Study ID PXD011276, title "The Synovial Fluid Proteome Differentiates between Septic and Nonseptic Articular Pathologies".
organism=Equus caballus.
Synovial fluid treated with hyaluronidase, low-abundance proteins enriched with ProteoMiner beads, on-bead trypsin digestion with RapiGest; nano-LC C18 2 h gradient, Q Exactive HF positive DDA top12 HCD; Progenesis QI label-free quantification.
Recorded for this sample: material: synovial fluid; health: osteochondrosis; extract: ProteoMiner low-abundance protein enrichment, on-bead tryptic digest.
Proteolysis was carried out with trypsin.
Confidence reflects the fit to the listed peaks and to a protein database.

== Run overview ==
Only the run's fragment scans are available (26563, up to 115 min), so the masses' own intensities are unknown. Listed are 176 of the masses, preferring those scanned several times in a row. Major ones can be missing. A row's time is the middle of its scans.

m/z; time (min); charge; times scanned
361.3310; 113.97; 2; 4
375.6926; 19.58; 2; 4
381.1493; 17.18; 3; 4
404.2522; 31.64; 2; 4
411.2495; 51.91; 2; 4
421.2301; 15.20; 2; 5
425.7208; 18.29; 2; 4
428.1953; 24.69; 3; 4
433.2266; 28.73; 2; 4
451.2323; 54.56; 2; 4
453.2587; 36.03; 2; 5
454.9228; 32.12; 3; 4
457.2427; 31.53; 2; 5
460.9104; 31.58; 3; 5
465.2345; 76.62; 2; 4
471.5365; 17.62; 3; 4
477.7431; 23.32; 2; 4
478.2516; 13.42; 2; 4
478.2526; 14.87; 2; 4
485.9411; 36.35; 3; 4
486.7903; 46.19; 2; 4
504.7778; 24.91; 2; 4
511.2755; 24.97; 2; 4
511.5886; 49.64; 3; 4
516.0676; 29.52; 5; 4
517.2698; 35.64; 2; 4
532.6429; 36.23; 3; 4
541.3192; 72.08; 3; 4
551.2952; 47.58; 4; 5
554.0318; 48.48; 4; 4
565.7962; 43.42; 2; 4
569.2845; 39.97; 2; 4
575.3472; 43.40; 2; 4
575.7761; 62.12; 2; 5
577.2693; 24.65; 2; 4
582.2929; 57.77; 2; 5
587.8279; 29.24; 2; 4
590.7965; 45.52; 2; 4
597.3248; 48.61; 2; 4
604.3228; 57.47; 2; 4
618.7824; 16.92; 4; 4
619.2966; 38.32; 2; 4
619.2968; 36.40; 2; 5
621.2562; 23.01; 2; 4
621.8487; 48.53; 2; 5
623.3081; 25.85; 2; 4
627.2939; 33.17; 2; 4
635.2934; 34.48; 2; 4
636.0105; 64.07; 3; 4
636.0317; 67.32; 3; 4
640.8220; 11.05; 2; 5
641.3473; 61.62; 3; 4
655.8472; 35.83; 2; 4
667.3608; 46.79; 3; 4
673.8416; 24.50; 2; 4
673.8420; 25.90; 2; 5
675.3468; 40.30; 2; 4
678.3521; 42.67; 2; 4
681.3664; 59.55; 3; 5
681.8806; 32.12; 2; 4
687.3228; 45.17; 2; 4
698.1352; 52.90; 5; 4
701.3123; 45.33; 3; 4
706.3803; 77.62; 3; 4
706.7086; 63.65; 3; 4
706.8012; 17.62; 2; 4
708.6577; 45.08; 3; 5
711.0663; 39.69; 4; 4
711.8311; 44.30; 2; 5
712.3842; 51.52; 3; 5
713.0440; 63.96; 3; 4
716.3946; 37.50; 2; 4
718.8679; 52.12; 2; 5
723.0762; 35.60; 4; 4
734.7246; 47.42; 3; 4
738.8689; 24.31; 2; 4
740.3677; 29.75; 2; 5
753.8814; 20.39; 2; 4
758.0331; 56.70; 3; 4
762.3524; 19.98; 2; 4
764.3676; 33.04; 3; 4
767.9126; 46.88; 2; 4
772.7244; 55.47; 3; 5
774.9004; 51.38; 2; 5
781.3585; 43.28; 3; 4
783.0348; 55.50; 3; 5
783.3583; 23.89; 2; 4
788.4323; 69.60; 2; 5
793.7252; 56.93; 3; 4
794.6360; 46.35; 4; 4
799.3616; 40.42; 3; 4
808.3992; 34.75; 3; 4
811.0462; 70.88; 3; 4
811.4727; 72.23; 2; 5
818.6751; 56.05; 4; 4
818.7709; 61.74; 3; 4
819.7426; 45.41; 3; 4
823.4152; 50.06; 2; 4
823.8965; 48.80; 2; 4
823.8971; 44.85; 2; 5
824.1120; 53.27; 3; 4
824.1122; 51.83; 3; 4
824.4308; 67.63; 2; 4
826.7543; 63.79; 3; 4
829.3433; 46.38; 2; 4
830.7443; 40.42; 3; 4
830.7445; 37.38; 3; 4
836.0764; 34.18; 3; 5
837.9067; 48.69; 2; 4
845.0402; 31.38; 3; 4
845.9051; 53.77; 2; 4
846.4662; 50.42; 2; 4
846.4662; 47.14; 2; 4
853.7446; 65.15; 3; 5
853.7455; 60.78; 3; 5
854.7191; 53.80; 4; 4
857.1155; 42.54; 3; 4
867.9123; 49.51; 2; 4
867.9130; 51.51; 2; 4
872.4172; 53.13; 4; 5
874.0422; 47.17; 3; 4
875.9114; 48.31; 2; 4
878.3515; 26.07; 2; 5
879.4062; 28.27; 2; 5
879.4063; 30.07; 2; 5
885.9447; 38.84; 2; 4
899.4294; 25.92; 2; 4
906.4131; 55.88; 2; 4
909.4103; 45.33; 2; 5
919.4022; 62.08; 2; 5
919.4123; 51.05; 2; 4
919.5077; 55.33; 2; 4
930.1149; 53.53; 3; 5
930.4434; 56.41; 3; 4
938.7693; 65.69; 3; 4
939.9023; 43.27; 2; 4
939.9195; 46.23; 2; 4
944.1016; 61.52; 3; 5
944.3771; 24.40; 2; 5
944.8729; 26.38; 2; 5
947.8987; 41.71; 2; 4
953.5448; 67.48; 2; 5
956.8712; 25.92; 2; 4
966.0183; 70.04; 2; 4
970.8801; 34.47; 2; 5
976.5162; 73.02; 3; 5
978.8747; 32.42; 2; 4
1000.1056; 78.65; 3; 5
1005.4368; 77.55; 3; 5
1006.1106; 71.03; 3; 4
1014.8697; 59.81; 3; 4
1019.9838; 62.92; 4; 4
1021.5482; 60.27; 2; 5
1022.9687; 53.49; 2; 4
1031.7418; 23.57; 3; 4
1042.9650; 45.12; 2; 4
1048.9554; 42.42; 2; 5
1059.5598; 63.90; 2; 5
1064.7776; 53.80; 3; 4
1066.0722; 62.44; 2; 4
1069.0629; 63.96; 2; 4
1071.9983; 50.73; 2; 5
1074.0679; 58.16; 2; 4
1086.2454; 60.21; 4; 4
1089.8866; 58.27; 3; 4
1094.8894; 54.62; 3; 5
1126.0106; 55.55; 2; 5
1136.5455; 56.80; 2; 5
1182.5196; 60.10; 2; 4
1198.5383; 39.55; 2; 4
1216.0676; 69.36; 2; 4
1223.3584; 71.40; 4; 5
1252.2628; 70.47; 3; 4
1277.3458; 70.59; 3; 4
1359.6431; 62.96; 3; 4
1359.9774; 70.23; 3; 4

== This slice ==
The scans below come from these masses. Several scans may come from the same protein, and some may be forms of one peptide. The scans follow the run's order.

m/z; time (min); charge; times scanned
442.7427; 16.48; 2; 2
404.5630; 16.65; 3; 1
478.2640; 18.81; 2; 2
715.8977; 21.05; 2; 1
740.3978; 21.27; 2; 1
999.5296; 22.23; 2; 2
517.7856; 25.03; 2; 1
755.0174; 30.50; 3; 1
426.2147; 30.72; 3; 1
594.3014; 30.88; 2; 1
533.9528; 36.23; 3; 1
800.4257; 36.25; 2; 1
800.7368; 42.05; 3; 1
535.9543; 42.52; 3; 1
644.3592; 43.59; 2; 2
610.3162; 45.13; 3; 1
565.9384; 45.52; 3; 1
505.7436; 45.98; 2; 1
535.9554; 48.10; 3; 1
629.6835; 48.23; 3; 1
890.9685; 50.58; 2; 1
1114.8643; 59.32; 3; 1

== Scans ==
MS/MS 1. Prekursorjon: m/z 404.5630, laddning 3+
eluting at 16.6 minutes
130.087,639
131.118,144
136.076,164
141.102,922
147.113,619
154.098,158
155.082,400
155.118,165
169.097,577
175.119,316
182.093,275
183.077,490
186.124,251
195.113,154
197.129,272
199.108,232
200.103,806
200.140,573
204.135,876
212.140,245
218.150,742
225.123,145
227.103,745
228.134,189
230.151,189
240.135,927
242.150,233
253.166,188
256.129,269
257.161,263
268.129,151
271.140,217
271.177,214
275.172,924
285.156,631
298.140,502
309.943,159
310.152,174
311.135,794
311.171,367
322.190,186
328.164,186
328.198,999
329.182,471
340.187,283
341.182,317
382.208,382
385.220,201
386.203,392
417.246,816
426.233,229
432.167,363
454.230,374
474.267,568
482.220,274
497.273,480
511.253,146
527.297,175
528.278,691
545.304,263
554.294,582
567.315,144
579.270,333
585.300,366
Possible identities:
1. [Carbamidomethyl]-AKAPELQAQAK	uncertain
Protein: a variant or close relative of Apolipoprotein A-II (APOA2, P83704), if the peptide is right
Matched peaks: 130.087: y(1)-NH3+, 147.113: y(1)+, 200.140: y(2)-H2O+, 218.150: y(2)+, 240.135: b(2)-NH3+, 257.161: b(2)+, 271.140: int AQA, 298.140: int APE, 311.171: b(3)-NH3+, 328.164: int QAQ, 328.198: b(3)+, 329.182: y(3)-NH3+, 340.187: int PEL, 417.246: y(4)+, 426.233: int KAPE, 528.278: y(5)-NH3+, 545.304: y(5)+, 554.294: b(5)+

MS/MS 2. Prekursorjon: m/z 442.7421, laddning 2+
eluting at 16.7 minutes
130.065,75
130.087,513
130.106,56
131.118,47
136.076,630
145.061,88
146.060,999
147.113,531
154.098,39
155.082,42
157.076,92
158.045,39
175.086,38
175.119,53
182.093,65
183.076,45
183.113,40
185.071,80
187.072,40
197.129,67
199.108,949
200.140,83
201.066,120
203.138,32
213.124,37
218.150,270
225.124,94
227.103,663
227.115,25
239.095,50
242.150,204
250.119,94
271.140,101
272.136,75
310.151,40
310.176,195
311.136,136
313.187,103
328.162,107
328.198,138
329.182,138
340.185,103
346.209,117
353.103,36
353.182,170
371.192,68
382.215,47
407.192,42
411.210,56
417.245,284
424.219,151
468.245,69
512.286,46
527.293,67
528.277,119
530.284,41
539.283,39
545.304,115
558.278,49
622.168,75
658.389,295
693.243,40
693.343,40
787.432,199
Possible identities:
1. PELQAQAK	probable
Protein: Apolipoprotein A-II (APOA2, P83704)
Matched peaks: 130.087: y(1)-NH3+, 147.113: y(1)+, 199.108: a(2)+, 200.140: y(2)-H2O+, 218.150: y(2)+, 227.103: b(2)+, 242.150: int LQ, 271.140: int AQA, 313.187: int LQA, 328.162: int QAQ, 328.198: y(3)-H2O+, 329.182: y(3)-NH3+, 340.185: b(3)+, 346.209: y(3)+, 353.182: int ELQ-H2O, 371.192: int ELQ, 417.245: y(4)+, 468.245: b(4)+, 528.277: y(5)-NH3+, 539.283: b(5)+, 545.304: y(5)+, 658.389: y(6)+, 787.432: y(7)+

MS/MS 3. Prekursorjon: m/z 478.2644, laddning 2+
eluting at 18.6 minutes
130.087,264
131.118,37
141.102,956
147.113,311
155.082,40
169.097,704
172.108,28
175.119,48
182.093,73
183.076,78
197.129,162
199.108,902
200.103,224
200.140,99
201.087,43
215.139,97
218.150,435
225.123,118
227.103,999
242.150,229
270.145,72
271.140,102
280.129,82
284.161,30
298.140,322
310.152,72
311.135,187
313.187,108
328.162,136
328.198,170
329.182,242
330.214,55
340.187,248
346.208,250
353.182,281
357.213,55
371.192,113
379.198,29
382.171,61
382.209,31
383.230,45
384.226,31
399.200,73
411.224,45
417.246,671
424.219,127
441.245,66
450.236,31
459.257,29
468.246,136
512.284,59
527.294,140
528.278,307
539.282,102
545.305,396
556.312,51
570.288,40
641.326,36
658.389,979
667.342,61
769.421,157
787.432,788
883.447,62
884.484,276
Compared with scan 2, this peptide measures about 71.04 Da heavier. Shared peaks include scan 2's y(1)+, y(2)+, y(3)+, y(4)+, y(5)+, y(6)+ and y(7)+. Shifted by that mass: scan 2's b(2)+ to 298.140 (b(3)+ here), b(3)+ to 411.224 (b(4)+ here), b(4)+ to 539.282 (b(5)+ here).
Possible identities:
1. APELQAQAK	secure
Protein: Apolipoprotein A-II (APOA2, P83704)
Matched peaks: 130.087: y(1)-NH3+, 141.102: a(2)+, 147.113: y(1)+, 169.097: b(2)+, 172.108: int QA-CO, 199.108: int PE-CO, 200.103: int QA, 200.140: y(2)-H2O+, 218.150: y(2)+, 227.103: int PE, 242.150: int LQ, 270.145: a(3)+, 271.140: int AQA, 280.129: b(3)-H2O+, 298.140: b(3)+, 313.187: int LQA, 328.162: int QAQ, 328.198: y(3)-H2O+, 329.182: y(3)-NH3+, 340.187: int PEL, 346.208: y(3)+, 353.182: int ELQ-H2O, 371.192: int ELQ, 383.230: a(4)+, 399.200: int QAQA, 411.224: b(4)+, 417.246: y(4)+, 441.245: int LQAQ, 468.246: int PELQ, 528.278: y(5)-NH3+, 539.282: b(5)+, 545.305: y(5)+, 658.389: y(6)+, 667.342: int PELQAQ, 769.421: y(7)-H2O+, 787.432: y(7)+, 884.484: y(8)+

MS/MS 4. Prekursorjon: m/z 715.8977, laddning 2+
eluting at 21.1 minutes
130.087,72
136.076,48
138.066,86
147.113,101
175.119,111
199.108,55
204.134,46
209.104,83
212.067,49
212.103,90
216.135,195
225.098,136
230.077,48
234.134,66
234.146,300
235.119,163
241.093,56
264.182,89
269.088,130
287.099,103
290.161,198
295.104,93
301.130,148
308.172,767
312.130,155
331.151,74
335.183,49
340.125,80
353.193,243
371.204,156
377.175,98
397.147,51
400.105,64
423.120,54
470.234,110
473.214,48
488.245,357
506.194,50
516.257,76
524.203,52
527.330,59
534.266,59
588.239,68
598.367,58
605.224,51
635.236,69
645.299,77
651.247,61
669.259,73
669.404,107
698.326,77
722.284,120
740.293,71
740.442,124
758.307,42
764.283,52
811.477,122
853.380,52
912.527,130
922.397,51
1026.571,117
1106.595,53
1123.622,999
Possible identities:
1. VAHPNTAAAAGPVVR	secure
Protein: Alpha-2-HS-glycoprotein (AHSG, A0A5F5Q0V8)
Matched peaks: 175.119: y(1)+, 290.161: b(3)-H2O+, 308.172: b(3)+, 527.330: y(5)+, 598.367: y(6)+, 669.404: y(7)+, 740.442: y(8)+, 811.477: y(9)+, 912.527: y(10)+, 1026.571: y(11)+, 1106.595: y(12)-NH3+, 1123.622: y(12)+

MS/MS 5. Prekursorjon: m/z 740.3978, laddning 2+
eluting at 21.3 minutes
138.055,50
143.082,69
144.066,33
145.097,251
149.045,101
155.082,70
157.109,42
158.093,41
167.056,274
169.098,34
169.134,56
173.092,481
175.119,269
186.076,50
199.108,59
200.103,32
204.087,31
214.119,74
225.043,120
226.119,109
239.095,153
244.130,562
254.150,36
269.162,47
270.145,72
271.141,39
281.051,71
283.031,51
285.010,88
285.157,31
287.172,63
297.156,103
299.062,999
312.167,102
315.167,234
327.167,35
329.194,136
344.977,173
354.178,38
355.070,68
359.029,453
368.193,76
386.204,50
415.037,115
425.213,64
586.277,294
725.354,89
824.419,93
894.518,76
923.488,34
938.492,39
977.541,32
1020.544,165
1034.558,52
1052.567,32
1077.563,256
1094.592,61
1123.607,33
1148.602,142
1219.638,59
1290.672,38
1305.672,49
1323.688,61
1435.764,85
Possible identities:
1. TAAAAGPVVRPC[Carbamidomethyl]PGR	secure
Protein: Alpha-2-HS-glycoprotein (AHSG, A0A5F5Q0V8)
Matched peaks: 143.082: int AA, 145.097: a(2)+, 155.082: b(2)-H2O+, 157.109: y(1)-H2O+, 158.093: y(1)-NH3+, 173.092: b(2)+, 175.119: y(1)+, 200.103: int AAG, 214.119: int AAA, 226.119: b(3)-H2O+, 244.130: b(3)+, 254.150: int GPV, 271.141: int AAAG, 285.157: int AAAA, 287.172: a(4)+, 297.156: b(4)-H2O+, 312.167: y(3)-NH3+, 315.167: b(4)+, 329.194: y(3)+, 368.193: b(5)-H2O+, 386.204: b(5)+, 425.213: b(6)-H2O+, 586.277: y(5)+, 725.354: y(6)-NH3+, 824.419: y(7)-NH3+, 894.518: b(10)+, 923.488: y(8)-NH3+, 1020.544: y(9)-NH3+, 1077.563: y(10)-NH3+, 1094.592: y(10)+, 1148.602: y(11)-NH3+, 1219.638: y(12)-NH3+, 1290.672: y(13)-NH3+, 1305.672: b(14)+

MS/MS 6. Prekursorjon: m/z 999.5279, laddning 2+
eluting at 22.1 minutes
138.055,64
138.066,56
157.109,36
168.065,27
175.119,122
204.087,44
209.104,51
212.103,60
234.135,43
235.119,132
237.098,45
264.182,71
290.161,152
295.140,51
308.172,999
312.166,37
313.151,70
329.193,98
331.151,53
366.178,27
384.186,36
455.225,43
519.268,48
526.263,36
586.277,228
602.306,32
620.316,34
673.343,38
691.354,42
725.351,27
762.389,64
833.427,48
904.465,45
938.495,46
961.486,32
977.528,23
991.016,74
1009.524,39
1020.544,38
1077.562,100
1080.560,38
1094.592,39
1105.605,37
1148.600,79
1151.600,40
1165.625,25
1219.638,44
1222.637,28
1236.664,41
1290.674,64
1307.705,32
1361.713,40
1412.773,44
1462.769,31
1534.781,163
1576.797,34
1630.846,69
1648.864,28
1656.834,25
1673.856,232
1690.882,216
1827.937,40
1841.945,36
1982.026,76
Compared with scan 5, this peptide measures about 518.26 Da heavier. Shared peaks include that scan's y(1)+, y(3)+, y(5)+ and y(10)+. Shifted by that mass: that scan's b(2)+ to 691.354 (b(7)+ here), b(3)+ to 762.389 (b(8)+ here), b(4)+ to 833.427 (b(9)+ here), b(5)+ to 904.465 (b(10)+ here), b(10)+ to 1412.773 (b(15)+ here).
Possible identities:
1. VAHPNTAAAAGPVVRPC[Carbamidomethyl]PGR	secure
Protein: Alpha-2-HS-glycoprotein (AHSG, A0A5F5Q0V8)
Matched peaks: 157.109: y(1)-H2O+, 175.119: y(1)+, 209.104: int AH, 212.103: int PN, 235.119: int HP, 290.161: b(3)-H2O+, 295.140: int PNT-H2O, 308.172: b(3)+, 312.166: y(3)-NH3+, 313.151: int PNT, 329.193: y(3)+, 384.186: int PNTA, 455.225: int PNTAA, 519.268: b(5)+, 526.263: int PNTAAA, 586.277: y(5)+, 602.306: b(6)-H2O+, 620.316: b(6)+, 673.343: b(7)-H2O+, 691.354: b(7)+, 725.351: y(6)-NH3+, 762.389: b(8)+, 833.427: b(9)+, 904.465: b(10)+, 961.486: b(11)+, 991.016: precursor-NH3++, 1020.544: y(9)-NH3+, 1077.562: y(10)-NH3+, 1094.592: y(10)+, 1148.600: y(11)-NH3+, 1165.625: y(11)+, 1219.638: y(12)-NH3+, 1236.664: y(12)+, 1290.674: y(13)-NH3+, 1307.705: y(13)+, 1361.713: y(14)-NH3+, 1412.773: b(15)+, 1462.769: y(15)-NH3+, 1576.797: y(16)-NH3+, 1673.856: y(17)-NH3+, 1690.882: y(17)+, 1827.937: y(18)+

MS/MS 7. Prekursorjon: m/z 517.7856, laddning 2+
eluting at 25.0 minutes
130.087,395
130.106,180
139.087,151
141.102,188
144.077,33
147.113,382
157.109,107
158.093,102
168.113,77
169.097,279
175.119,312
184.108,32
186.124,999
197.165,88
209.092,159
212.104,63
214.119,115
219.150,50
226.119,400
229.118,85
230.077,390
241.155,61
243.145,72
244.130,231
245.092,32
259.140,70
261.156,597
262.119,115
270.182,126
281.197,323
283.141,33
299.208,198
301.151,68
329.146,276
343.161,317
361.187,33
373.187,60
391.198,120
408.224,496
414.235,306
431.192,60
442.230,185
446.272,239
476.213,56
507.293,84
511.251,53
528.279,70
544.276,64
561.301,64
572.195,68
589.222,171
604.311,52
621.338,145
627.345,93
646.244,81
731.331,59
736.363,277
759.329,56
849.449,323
Possible identities:
1. GKLDNVFNK	secure
Protein: BPI fold containing family A member 2 (BPIFA2, F7DU87)
Matched peaks: 130.087: y(1)-NH3+, 147.113: y(1)+, 168.113: b(2)-H2O+, 169.097: b(2)-NH3+, 186.124: b(2)+, 214.119: int NV, 229.118: int LD, 230.077: int DN, 243.145: y(2)-H2O+, 244.130: y(2)-NH3+, 261.156: y(2)+, 262.119: int FN, 281.197: b(3)-H2O+, 299.208: b(3)+, 329.146: int DNV, 343.161: int LDN, 361.187: int NVF, 391.198: y(3)-NH3+, 408.224: y(3)+, 414.235: b(4)+, 442.230: int LDNV, 476.213: int DNVF, 507.293: y(4)+, 511.251: b(5)-NH3+, 528.279: b(5)+, 604.311: y(5)-NH3+, 621.338: y(5)+, 627.345: b(6)+, 736.363: y(6)+, 849.449: y(7)+

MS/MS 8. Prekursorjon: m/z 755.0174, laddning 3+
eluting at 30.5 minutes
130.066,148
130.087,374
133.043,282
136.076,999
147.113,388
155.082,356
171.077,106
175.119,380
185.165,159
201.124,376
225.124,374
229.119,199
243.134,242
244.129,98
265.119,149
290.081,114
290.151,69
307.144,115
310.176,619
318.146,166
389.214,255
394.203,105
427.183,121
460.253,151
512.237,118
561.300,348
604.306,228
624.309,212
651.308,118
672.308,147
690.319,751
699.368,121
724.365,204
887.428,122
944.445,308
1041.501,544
Possible identities:
1. VEDKVQYEC[Carbamidomethyl]APGYYTAGGQK	secure
Protein: Coagulation factor XIII B chain (F13B, A0A9L0S2P1)
Matched peaks: 130.087: y(1)-NH3+, 133.043: imm(C(cam)), 136.076: imm(Y), 147.113: y(1)+, 155.082: int PG, 201.124: a(2)+, 229.119: b(2)+, 244.129: int DK, 265.119: int YT, 290.081: int EC[Carbamidomethyl], 318.146: int PGY, 389.214: y(4)+, 460.253: y(5)+, 561.300: y(6)+, 699.368: b(6)+, 724.365: y(7)+, 887.428: y(8)+, 944.445: y(9)+, 1041.501: y(10)+

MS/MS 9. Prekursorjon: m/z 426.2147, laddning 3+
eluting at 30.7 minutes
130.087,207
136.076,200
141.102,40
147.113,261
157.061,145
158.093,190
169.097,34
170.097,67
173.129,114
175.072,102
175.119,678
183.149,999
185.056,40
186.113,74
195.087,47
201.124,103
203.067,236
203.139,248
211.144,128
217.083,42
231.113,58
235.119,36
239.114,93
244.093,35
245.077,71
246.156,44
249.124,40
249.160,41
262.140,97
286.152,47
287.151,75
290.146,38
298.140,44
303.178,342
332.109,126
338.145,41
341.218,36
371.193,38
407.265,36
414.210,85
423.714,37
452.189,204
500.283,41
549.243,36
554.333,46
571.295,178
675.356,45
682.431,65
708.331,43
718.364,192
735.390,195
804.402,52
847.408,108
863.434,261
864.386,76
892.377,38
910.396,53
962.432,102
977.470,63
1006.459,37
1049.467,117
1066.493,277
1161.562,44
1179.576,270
Possible identities:
1. PLSDEFREGAR	secure
Protein: Apolipoprotein A-I (APOA1, A0A3Q2KK07)
Matched peaks: 158.093: y(1)-NH3+, 173.129: int LS-CO, 175.072: int SD-CO, 175.119: y(1)+, 183.149: a(2)+, 185.056: int SD-H2O, 201.124: int LS, 203.067: int SD, 211.144: b(2)+, 217.083: int DE-CO, 245.077: int DE, 246.156: y(2)+, 286.152: y(3)-NH3+, 303.178: y(3)+, 332.109: int SDE, 414.210: y(4)-H2O+, 423.714: y(7)-H2O++, 571.295: y(5)-NH3+, 718.364: y(6)-NH3+, 735.390: y(6)+, 847.408: y(7)-NH3+, 962.432: y(8)-NH3+, 1049.467: y(9)-NH3+, 1066.493: y(9)+, 1161.562: y(10)-H2O+, 1179.576: y(10)+

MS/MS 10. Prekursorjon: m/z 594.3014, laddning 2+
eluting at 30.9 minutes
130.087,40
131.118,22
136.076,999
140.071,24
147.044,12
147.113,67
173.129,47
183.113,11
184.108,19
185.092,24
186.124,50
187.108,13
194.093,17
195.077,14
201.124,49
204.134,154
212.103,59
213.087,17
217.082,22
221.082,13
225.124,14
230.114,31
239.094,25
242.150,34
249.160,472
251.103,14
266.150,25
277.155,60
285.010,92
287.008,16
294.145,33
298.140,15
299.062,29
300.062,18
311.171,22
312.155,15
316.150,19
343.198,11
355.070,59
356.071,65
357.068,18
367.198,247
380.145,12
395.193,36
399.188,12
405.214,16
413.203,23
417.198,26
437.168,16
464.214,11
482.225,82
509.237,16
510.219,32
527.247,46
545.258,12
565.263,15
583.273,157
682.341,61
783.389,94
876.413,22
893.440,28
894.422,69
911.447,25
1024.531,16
Possible identities:
1. YLQTVTDYGK	secure
Protein: Apolipoprotein A-II (APOA2, P83704)
Matched peaks: 130.087: y(1)-NH3+, 136.076: imm(Y), 147.113: y(1)+, 173.129: int TV-CO, 183.113: int TV-H2O, 186.124: y(2)-H2O+, 187.108: y(2)-NH3+, 201.124: int TV, 204.134: y(2)+, 212.103: int QT-H2O, 217.082: int TD, 230.114: int QT, 242.150: int LQ, 249.160: a(2)+, 277.155: b(2)+, 298.140: int VTD-H2O, 316.150: int VTD, 343.198: int LQT, 367.198: y(3)+, 380.145: int TDY, 405.214: b(3)+, 417.198: int TVTD, 437.168: int TDYG, 464.214: y(4)-H2O+, 482.225: y(4)+, 565.263: y(5)-H2O+, 583.273: y(5)+, 682.341: y(6)+, 783.389: y(7)+, 893.440: y(8)-H2O+, 894.422: y(8)-NH3+, 911.447: y(8)+, 1024.531: y(9)+

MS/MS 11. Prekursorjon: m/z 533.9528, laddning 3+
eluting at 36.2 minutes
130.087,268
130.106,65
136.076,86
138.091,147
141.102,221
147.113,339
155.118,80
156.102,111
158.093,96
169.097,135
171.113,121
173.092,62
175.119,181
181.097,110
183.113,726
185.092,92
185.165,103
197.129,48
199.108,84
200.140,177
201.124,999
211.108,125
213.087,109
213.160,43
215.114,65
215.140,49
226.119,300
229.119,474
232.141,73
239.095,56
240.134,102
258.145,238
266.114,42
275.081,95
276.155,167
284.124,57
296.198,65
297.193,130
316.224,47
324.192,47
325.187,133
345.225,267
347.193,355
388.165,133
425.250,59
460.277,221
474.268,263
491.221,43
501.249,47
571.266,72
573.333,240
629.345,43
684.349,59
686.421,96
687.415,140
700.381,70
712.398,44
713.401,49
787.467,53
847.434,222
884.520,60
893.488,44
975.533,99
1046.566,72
Possible identities:
1. EVIDPAKC[Carbamidomethyl]NLLAEK	secure
Protein: Alpha-2-HS-glycoprotein (AHSG, A0A5F5Q0V8)
Matched peaks: 130.087: y(1)-NH3+, 147.113: y(1)+, 201.124: a(2)+, 211.108: b(2)-H2O+, 229.119: b(2)+, 258.145: y(2)-H2O+, 276.155: y(2)+, 284.124: int DPA, 324.192: b(3)-H2O+, 347.193: y(3)+, 388.165: int C[Carbamidomethyl]NL, 460.277: y(4)+, 501.249: int C[Carbamidomethyl]NLL, 571.266: int PAKC[Carbamidomethyl]N, 684.349: int PAKC[Carbamidomethyl]NL, 847.434: y(7)+, 975.533: y(8)+, 1046.566: y(9)+
Probably co-isolated: KAPQVSTPTLVEIGR, charge 3, m/z 532.64; its peaks: 175.119: y(1)+, 200.140: b(2)+, 232.141: y(2)+, 297.193: b(3)+, 345.225: y(3)+, 425.250: b(4)+, 474.268: y(4)+, 573.333: y(5)+, 686.421: y(6)+, 712.398: b(7)+, 787.467: y(7)+, 884.520: y(8)+

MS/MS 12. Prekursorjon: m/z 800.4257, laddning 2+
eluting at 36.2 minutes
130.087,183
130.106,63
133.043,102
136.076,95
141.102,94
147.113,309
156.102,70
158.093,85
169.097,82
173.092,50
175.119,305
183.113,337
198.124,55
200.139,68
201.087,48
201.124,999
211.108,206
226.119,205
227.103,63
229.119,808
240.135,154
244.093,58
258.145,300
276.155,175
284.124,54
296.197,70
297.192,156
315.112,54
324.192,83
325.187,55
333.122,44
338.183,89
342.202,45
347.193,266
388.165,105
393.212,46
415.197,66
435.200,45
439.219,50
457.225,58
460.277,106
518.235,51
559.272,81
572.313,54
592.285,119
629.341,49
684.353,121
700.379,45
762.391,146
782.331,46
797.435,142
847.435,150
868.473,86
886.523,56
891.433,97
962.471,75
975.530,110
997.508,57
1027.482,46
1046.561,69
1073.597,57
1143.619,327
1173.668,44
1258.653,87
Same neutral mass as scan 11, at another charge and at about the same time. Recurring here: that scan's b(2)+, y(1)+, y(2)+, y(3)+, y(4)+, y(7)+, y(8)+ and y(9)+.
Possible identities:
1. EVIDPAKC[Carbamidomethyl]NLLAEK	secure
Protein: Alpha-2-HS-glycoprotein (AHSG, A0A5F5Q0V8)
Matched peaks: 130.087: y(1)-NH3+, 133.043: imm(C(cam)), 141.102: int PA-CO, 147.113: y(1)+, 169.097: int PA, 173.092: int AE-CO, 200.139: int AK, 201.087: int AE, 201.124: a(2)+, 211.108: b(2)-H2O+, 229.119: b(2)+, 258.145: y(2)-H2O+, 276.155: y(2)+, 284.124: int DPA, 297.192: int PAK, 324.192: b(3)-H2O+, 342.202: b(3)+, 347.193: y(3)+, 388.165: int C[Carbamidomethyl]NL, 439.219: b(4)-H2O+, 457.225: b(4)+, 460.277: y(4)+, 572.313: y(10)++, 684.353: int PAKC[Carbamidomethyl]NL, 847.435: y(7)+, 975.530: y(8)+, 1027.482: b(9)+, 1046.561: y(9)+, 1143.619: y(10)+, 1258.653: y(11)+

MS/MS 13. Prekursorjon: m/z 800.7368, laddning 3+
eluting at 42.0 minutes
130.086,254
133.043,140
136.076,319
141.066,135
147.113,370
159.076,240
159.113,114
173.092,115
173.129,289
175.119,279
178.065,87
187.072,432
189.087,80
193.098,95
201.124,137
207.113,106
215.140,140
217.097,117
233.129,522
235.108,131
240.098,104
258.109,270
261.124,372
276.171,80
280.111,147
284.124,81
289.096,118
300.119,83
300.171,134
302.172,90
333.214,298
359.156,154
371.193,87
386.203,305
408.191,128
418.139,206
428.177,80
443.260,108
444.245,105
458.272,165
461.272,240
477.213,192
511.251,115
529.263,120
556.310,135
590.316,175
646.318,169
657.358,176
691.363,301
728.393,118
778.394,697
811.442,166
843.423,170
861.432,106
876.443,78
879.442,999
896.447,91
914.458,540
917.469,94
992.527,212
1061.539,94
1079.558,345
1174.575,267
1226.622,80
Possible identities:
1. GEATGLKGEAPYFSLTSTEQSVK	secure
Protein: Nidogen 2 (NID2, F6VYL1)
Matched peaks: 130.086: y(1)-NH3+, 136.076: imm(Y), 147.113: y(1)+, 159.076: a(2)+, 173.092: int AT, 173.129: int SL-CO, 187.072: b(2)+, 189.087: int TS, 201.124: int SL, 207.113: int FS-CO, 215.140: int LT, 217.097: int FS-H2O, 233.129: int PY-CO, 235.108: int FS, 240.098: b(3)-H2O+, 258.109: b(3)+, 261.124: int PY, 302.172: int SLT, 333.214: y(3)+, 359.156: b(4)+, 386.203: int KGEA, 408.191: int PYF, 443.260: y(4)-H2O+, 444.245: y(4)-NH3+, 461.272: y(4)+, 511.251: b(6)-H2O+, 529.263: b(6)+, 590.316: y(5)+, 657.358: b(7)+, 691.363: y(6)+, 778.394: y(7)+, 843.423: b(9)+, 861.432: y(8)-H2O+, 879.442: y(8)+, 896.447: b(10)-H2O+, 914.458: b(10)+, 992.527: y(9)+, 1061.539: y(10)-H2O+, 1079.558: y(10)+, 1174.575: b(12)+, 1226.622: y(11)+

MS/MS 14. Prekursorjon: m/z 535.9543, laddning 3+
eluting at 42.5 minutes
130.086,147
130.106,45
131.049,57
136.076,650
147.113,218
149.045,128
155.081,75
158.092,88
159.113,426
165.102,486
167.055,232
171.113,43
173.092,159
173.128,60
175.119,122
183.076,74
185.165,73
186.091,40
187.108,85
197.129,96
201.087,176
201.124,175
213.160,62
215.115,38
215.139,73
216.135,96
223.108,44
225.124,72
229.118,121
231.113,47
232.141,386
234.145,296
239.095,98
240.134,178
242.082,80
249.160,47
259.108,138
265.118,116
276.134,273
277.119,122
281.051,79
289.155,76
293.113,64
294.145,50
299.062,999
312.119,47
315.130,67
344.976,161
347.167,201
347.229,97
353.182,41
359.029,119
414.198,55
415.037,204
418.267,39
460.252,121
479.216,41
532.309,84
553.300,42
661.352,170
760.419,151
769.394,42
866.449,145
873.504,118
Possible identities:
1. FQEAEKLVENALSK	secure
Protein: BPI fold containing family A member 2 (BPIFA2, F7DU87)
Matched peaks: 130.086: y(1)-NH3+, 147.113: y(1)+, 201.124: y(4)-NH3++, 216.135: y(2)-H2O+, 234.145: y(2)+, 259.108: b(2)-NH3+, 276.134: b(2)+, 315.130: int ENA, 347.229: y(3)+, 414.198: int VENA, 418.267: y(4)+, 532.309: y(5)+, 661.352: y(6)+, 760.419: y(7)+, 873.504: y(8)+

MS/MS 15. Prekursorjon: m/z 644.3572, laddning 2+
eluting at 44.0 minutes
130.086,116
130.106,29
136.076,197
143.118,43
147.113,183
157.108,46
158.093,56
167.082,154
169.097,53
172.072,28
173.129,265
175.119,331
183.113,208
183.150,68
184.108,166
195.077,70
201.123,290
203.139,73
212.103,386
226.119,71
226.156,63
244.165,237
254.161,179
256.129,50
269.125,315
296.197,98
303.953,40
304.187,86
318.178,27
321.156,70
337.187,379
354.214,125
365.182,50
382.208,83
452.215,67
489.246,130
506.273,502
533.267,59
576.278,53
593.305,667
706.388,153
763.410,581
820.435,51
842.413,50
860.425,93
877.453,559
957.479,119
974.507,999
Possible identities:
1. LSLPNGLSPAYR	secure
Protein: Alpha-2-HS-glycoprotein (AHSG, A0A5F5Q0V8)
Matched peaks: 136.076: imm(Y), 157.108: y(1)-H2O+, 158.093: y(1)-NH3+, 169.097: int PA, 172.072: int NG, 173.129: a(2)+, 175.119: y(1)+, 183.113: b(2)-H2O+, 184.108: int PN-CO, 201.123: b(2)+, 212.103: int PN, 256.129: int SPA, 269.125: int PNG, 296.197: b(3)-H2O+, 321.156: y(2)-NH3+, 382.208: y(7)++, 489.246: y(4)-NH3+, 506.273: y(4)+, 576.278: y(5)-NH3+, 593.305: y(5)+, 706.388: y(6)+, 763.410: y(7)+, 860.425: y(8)-NH3+, 877.453: y(8)+, 957.479: y(9)-NH3+, 974.507: y(9)+

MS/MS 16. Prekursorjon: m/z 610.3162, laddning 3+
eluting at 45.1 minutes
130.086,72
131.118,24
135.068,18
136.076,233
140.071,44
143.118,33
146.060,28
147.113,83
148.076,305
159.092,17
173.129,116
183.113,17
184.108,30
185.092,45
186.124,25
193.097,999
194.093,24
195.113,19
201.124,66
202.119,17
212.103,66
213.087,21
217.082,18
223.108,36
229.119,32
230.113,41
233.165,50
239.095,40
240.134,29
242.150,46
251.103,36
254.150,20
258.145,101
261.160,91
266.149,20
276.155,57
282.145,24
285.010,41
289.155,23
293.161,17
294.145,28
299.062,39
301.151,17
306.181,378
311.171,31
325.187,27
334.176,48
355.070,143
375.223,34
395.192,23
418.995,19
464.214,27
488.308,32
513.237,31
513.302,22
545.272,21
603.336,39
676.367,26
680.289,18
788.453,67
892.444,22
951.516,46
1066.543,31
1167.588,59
Possible identities:
1. [Carbamidomethyl]-YLQTVTDYGKDLVEK	favoured
Protein: Apolipoprotein A-II (APOA2, P83704), if the peptide is right
Matched peaks: 130.086: y(1)-NH3+, 136.076: imm(Y), 147.113: y(1)+, 173.129: int TV-CO, 183.113: int TV-H2O, 186.124: int GK, 193.097: a(1)+, 201.124: int TV, 202.119: int QT-CO, 212.103: int QT-H2O, 217.082: int TD, 229.119: int DL, 230.113: int QT, 242.150: int LQ, 258.145: y(2)-H2O+, 276.155: y(2)+, 301.151: int GKD, 306.181: a(2)+, 334.176: b(2)+, 375.223: y(3)+, 464.214: int DYGK, 488.308: y(4)+, 545.272: b(4)-H2O+, 603.336: y(5)+, 788.453: y(7)+, 951.516: y(8)+, 1066.543: y(9)+, 1167.588: y(10)+

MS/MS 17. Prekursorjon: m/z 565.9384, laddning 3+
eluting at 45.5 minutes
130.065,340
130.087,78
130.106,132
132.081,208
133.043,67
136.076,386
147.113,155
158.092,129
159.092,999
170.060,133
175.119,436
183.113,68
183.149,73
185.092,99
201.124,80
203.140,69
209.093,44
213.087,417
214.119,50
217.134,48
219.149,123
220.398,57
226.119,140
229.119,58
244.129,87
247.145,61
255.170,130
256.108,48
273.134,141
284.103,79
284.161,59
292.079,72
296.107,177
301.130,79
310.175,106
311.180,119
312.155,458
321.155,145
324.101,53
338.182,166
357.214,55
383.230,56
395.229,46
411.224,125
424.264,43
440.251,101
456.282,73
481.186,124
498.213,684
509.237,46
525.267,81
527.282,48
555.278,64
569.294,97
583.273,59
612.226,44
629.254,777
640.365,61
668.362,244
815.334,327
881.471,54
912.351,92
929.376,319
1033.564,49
Possible identities:
1. LDKPDVVNWMC[Carbamidomethyl]YR	secure
Protein: Phosphatidylcholine-sterol acyltransferase (LCAT, F6ZJP9)
Matched peaks: 133.043: imm(C(cam)), 136.076: imm(Y), 158.092: y(1)-NH3+, 159.092: imm(W), 175.119: y(1)+, 185.092: int PD-CO, 201.124: a(2)+, 213.087: int PD, 214.119: int VN, 229.119: b(2)+, 244.129: int DK, 273.134: int NW-CO, 292.079: int MC[Carbamidomethyl], 296.107: int C[Carbamidomethyl]Y-CO, 301.130: int NW, 312.155: int PDV, 321.155: y(2)-NH3+, 324.101: int C[Carbamidomethyl]Y, 338.182: y(2)+, 357.214: b(3)+, 411.224: int PDVV, 440.251: int KPDV, 481.186: y(3)-NH3+, 498.213: y(3)+, 525.267: int PDVVN, 569.294: b(5)+, 612.226: y(4)-NH3+, 629.254: y(4)+, 640.365: a(6)+, 668.362: b(6)+, 815.334: y(5)+, 881.471: b(8)+, 912.351: y(6)-NH3+, 929.376: y(6)+

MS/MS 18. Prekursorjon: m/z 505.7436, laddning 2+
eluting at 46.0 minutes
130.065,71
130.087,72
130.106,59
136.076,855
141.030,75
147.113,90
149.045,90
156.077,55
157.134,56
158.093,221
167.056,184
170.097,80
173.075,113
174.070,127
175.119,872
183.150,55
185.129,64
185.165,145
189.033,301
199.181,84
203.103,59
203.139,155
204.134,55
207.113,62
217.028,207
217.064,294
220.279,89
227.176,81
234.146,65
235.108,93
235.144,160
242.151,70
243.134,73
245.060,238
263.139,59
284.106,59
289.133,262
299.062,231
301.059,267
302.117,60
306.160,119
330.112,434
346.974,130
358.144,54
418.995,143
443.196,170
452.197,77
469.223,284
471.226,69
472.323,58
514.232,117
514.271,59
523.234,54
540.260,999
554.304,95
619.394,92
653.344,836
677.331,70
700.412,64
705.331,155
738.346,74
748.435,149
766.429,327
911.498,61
Possible identities:
1. M[Oxidation]D[Dehydrated]ILAYMR	probable
Protein: Glutathione peroxidase (GPX3, A0A9L0SW24)
Matched peaks: 136.076: imm(Y), 157.134: int LA-CO, 158.093: y(1)-NH3+, 175.119: y(1)+, 185.129: int LA, 199.181: int IL-CO, 207.113: int AY-CO, 217.064: a(2)+, 227.176: int IL, 235.108: int AY, 245.060: b(2)+, 289.133: y(2)-NH3+, 306.160: y(2)+, 358.144: b(3)+, 452.197: y(3)-NH3+, 469.223: y(3)+, 471.226: b(4)+, 523.234: y(4)-NH3+, 540.260: y(4)+, 653.344: y(5)+, 677.331: a(6)+, 705.331: b(6)+, 766.429: y(6)+

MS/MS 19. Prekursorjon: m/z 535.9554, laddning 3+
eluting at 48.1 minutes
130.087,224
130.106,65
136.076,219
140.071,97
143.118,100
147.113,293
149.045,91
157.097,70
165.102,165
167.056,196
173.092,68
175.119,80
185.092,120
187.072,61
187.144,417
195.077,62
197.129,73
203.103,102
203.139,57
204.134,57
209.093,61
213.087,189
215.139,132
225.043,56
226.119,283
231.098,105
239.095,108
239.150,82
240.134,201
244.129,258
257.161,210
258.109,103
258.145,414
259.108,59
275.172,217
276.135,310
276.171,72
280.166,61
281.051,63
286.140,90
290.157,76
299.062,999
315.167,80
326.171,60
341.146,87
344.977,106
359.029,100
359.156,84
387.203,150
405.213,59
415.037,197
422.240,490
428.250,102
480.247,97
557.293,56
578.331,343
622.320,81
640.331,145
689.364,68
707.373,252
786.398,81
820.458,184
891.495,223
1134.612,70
Possible identities:
1. GAETIDKALEGVFQK	secure
Protein: BPI fold containing family A member 2 (BPIFA2, F7DU87)
Matched peaks: 130.087: y(1)-NH3+, 147.113: y(1)+, 257.161: y(2)-H2O+, 258.109: b(3)+, 258.145: y(2)-NH3+, 275.172: y(2)+, 286.140: int EGV, 315.167: int DKA, 341.146: b(4)-H2O+, 359.156: b(4)+, 405.213: y(3)-NH3+, 422.240: y(3)+, 428.250: int IDKA, 578.331: y(5)+, 689.364: y(6)-H2O+, 707.373: y(6)+, 786.398: b(8)+, 820.458: y(7)+, 891.495: y(8)+, 1134.612: y(10)+

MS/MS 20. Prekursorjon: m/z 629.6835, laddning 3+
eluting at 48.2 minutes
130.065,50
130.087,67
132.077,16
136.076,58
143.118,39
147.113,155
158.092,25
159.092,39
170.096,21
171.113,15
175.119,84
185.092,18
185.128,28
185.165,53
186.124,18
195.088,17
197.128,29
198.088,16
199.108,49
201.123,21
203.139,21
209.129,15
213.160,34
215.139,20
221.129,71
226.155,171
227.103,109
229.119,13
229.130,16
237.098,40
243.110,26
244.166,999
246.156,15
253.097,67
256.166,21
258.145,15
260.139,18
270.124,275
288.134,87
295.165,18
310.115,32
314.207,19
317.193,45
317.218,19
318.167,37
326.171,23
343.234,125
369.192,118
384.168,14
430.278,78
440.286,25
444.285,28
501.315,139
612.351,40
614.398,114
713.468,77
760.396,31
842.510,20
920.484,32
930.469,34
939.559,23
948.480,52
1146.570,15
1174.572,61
Possible identities:
1. VLFREDTSPEVLALAAR	secure
Protein: Nidogen 2 (NID2, F6VYL1)
Matched peaks: 158.092: y(1)-NH3+, 175.119: y(1)+, 185.165: a(2)+, 213.160: b(2)+, 229.130: y(2)-NH3+, 246.156: y(2)+, 256.166: int ALA, 317.193: y(3)+, 326.171: int PEV, 430.278: y(4)+, 501.315: y(5)+, 614.398: y(6)+, 713.468: y(7)+, 760.396: b(6)+, 842.510: y(8)+, 920.484: a(8)+, 930.469: b(8)-H2O+, 939.559: y(9)+, 948.480: b(8)+, 1174.572: b(10)+

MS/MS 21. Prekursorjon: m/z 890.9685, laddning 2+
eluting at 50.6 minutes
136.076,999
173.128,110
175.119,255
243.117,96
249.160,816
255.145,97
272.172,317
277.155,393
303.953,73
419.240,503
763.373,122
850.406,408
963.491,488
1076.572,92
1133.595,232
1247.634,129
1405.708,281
Possible identities:
1. LYVGTNGIISTQDFPR	secure
Protein: Nidogen 2 (NID2, F6VYL1)
Matched peaks: 136.076: imm(Y), 175.119: y(1)+, 249.160: a(2)+, 255.145: y(2)-NH3+, 272.172: y(2)+, 277.155: b(2)+, 419.240: y(3)+, 763.373: y(6)+, 850.406: y(7)+, 963.491: y(8)+, 1076.572: y(9)+, 1133.595: y(10)+, 1247.634: y(11)+, 1405.708: y(13)+

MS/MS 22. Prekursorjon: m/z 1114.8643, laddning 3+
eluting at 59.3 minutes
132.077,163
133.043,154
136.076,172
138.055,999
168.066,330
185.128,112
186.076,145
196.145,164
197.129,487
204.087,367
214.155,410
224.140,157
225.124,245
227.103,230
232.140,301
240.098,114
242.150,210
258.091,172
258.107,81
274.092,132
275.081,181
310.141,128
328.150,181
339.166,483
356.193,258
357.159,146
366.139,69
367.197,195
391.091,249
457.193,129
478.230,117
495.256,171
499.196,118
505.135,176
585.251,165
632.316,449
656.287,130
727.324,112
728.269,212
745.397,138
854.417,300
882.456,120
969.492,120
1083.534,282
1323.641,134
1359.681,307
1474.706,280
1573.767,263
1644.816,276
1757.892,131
Possible identities:
1. QLNC[Carbamidomethyl]DDPETEQAALLAVDYINSHIHQGYK	secure
Protein: Alpha-2-HS-glycoprotein (AHSG, A0A5F5Q0V8)
Matched peaks: 133.043: imm(C(cam)), 136.076: imm(Y), 185.128: int AL, 214.155: a(2)+, 224.140: b(2)-H2O+, 225.124: b(2)-NH3+, 227.103: int PE, 240.098: int EQ-H2O, 242.150: b(2)+, 258.107: int EQ, 275.081: int NC[Carbamidomethyl], 310.141: int PET-H2O, 328.150: int PET, 339.166: b(3)-NH3+, 356.193: b(3)+, 367.197: y(3)+, 391.091: int C[Carbamidomethyl]DD, 457.193: int PETE, 478.230: y(4)-NH3+, 495.256: y(4)+, 499.196: b(4)-NH3+, 505.135: int NC[Carbamidomethyl]DD, 585.251: int PETEQ, 632.316: y(5)+, 656.287: int PETEQA, 728.269: b(6)-H2O+, 745.397: y(6)+, 882.456: y(7)+, 969.492: y(8)+, 1083.534: y(9)+, 1359.681: y(11)+, 1474.706: y(12)+, 1573.767: y(13)+, 1644.816: y(14)+, 1757.892: y(15)+

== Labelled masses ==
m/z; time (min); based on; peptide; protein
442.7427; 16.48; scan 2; PELQAQAK; APOA2
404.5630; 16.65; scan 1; [Carbamidomethyl]-AKAPELQAQAK (uncertain); a variant or close relative of APOA2, if the peptide is right
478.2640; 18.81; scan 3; APELQAQAK; APOA2
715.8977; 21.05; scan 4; VAHPNTAAAAGPVVR; AHSG
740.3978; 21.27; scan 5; TAAAAGPVVRPC[Carbamidomethyl]PGR; AHSG
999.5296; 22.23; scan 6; VAHPNTAAAAGPVVRPC[Carbamidomethyl]PGR; AHSG
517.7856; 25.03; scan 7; GKLDNVFNK; BPIFA2
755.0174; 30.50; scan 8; VEDKVQYEC[Carbamidomethyl]APGYYTAGGQK; F13B
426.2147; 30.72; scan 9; PLSDEFREGAR; APOA1
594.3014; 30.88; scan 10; YLQTVTDYGK; APOA2
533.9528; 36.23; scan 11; EVIDPAKC[Carbamidomethyl]NLLAEK; AHSG
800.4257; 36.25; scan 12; EVIDPAKC[Carbamidomethyl]NLLAEK; AHSG
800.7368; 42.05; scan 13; GEATGLKGEAPYFSLTSTEQSVK; NID2
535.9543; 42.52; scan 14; FQEAEKLVENALSK; BPIFA2
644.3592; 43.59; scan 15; LSLPNGLSPAYR; AHSG
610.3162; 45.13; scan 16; [Carbamidomethyl]-YLQTVTDYGKDLVEK (uncertain); APOA2, if the peptide is right
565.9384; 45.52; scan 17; LDKPDVVNWMC[Carbamidomethyl]YR; LCAT
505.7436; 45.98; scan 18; M[Oxidation]D[Dehydrated]ILAYMR; GPX3
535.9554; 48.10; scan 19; GAETIDKALEGVFQK; BPIFA2
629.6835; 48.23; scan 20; VLFREDTSPEVLALAAR; NID2
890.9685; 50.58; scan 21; LYVGTNGIISTQDFPR; NID2
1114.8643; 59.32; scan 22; QLNC[Carbamidomethyl]DDPETEQAALLAVDYINSHIHQGYK; AHSG

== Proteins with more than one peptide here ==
- Scans 2, 3 and 10: 3 peptides of Apolipoprotein A-II (APOA2, P83704). These scans cover residues 14-23 and 31-39 of its 76 residues. Scans 1 and 16 may belong here too.
- Scans 4, 5, 6, 11, 12, 15 and 22: 6 peptides of Alpha-2-HS-glycoprotein (AHSG, A0A5F5Q0V8). These scans cover residues 17-57, 211-224 and 338-357 of its 363 residues.
- Scans 7, 14 and 19: 3 peptides of BPI fold containing family A member 2 (BPIFA2, F7DU87). These scans cover residues 27-35, 43-57 and 78-91 of its 249 residues.
- Scans 13, 20 and 21: 3 peptides of Nidogen 2 (NID2, F6VYL1). These scans cover residues 72-87, 119-135 and 227-249 of its 1388 residues.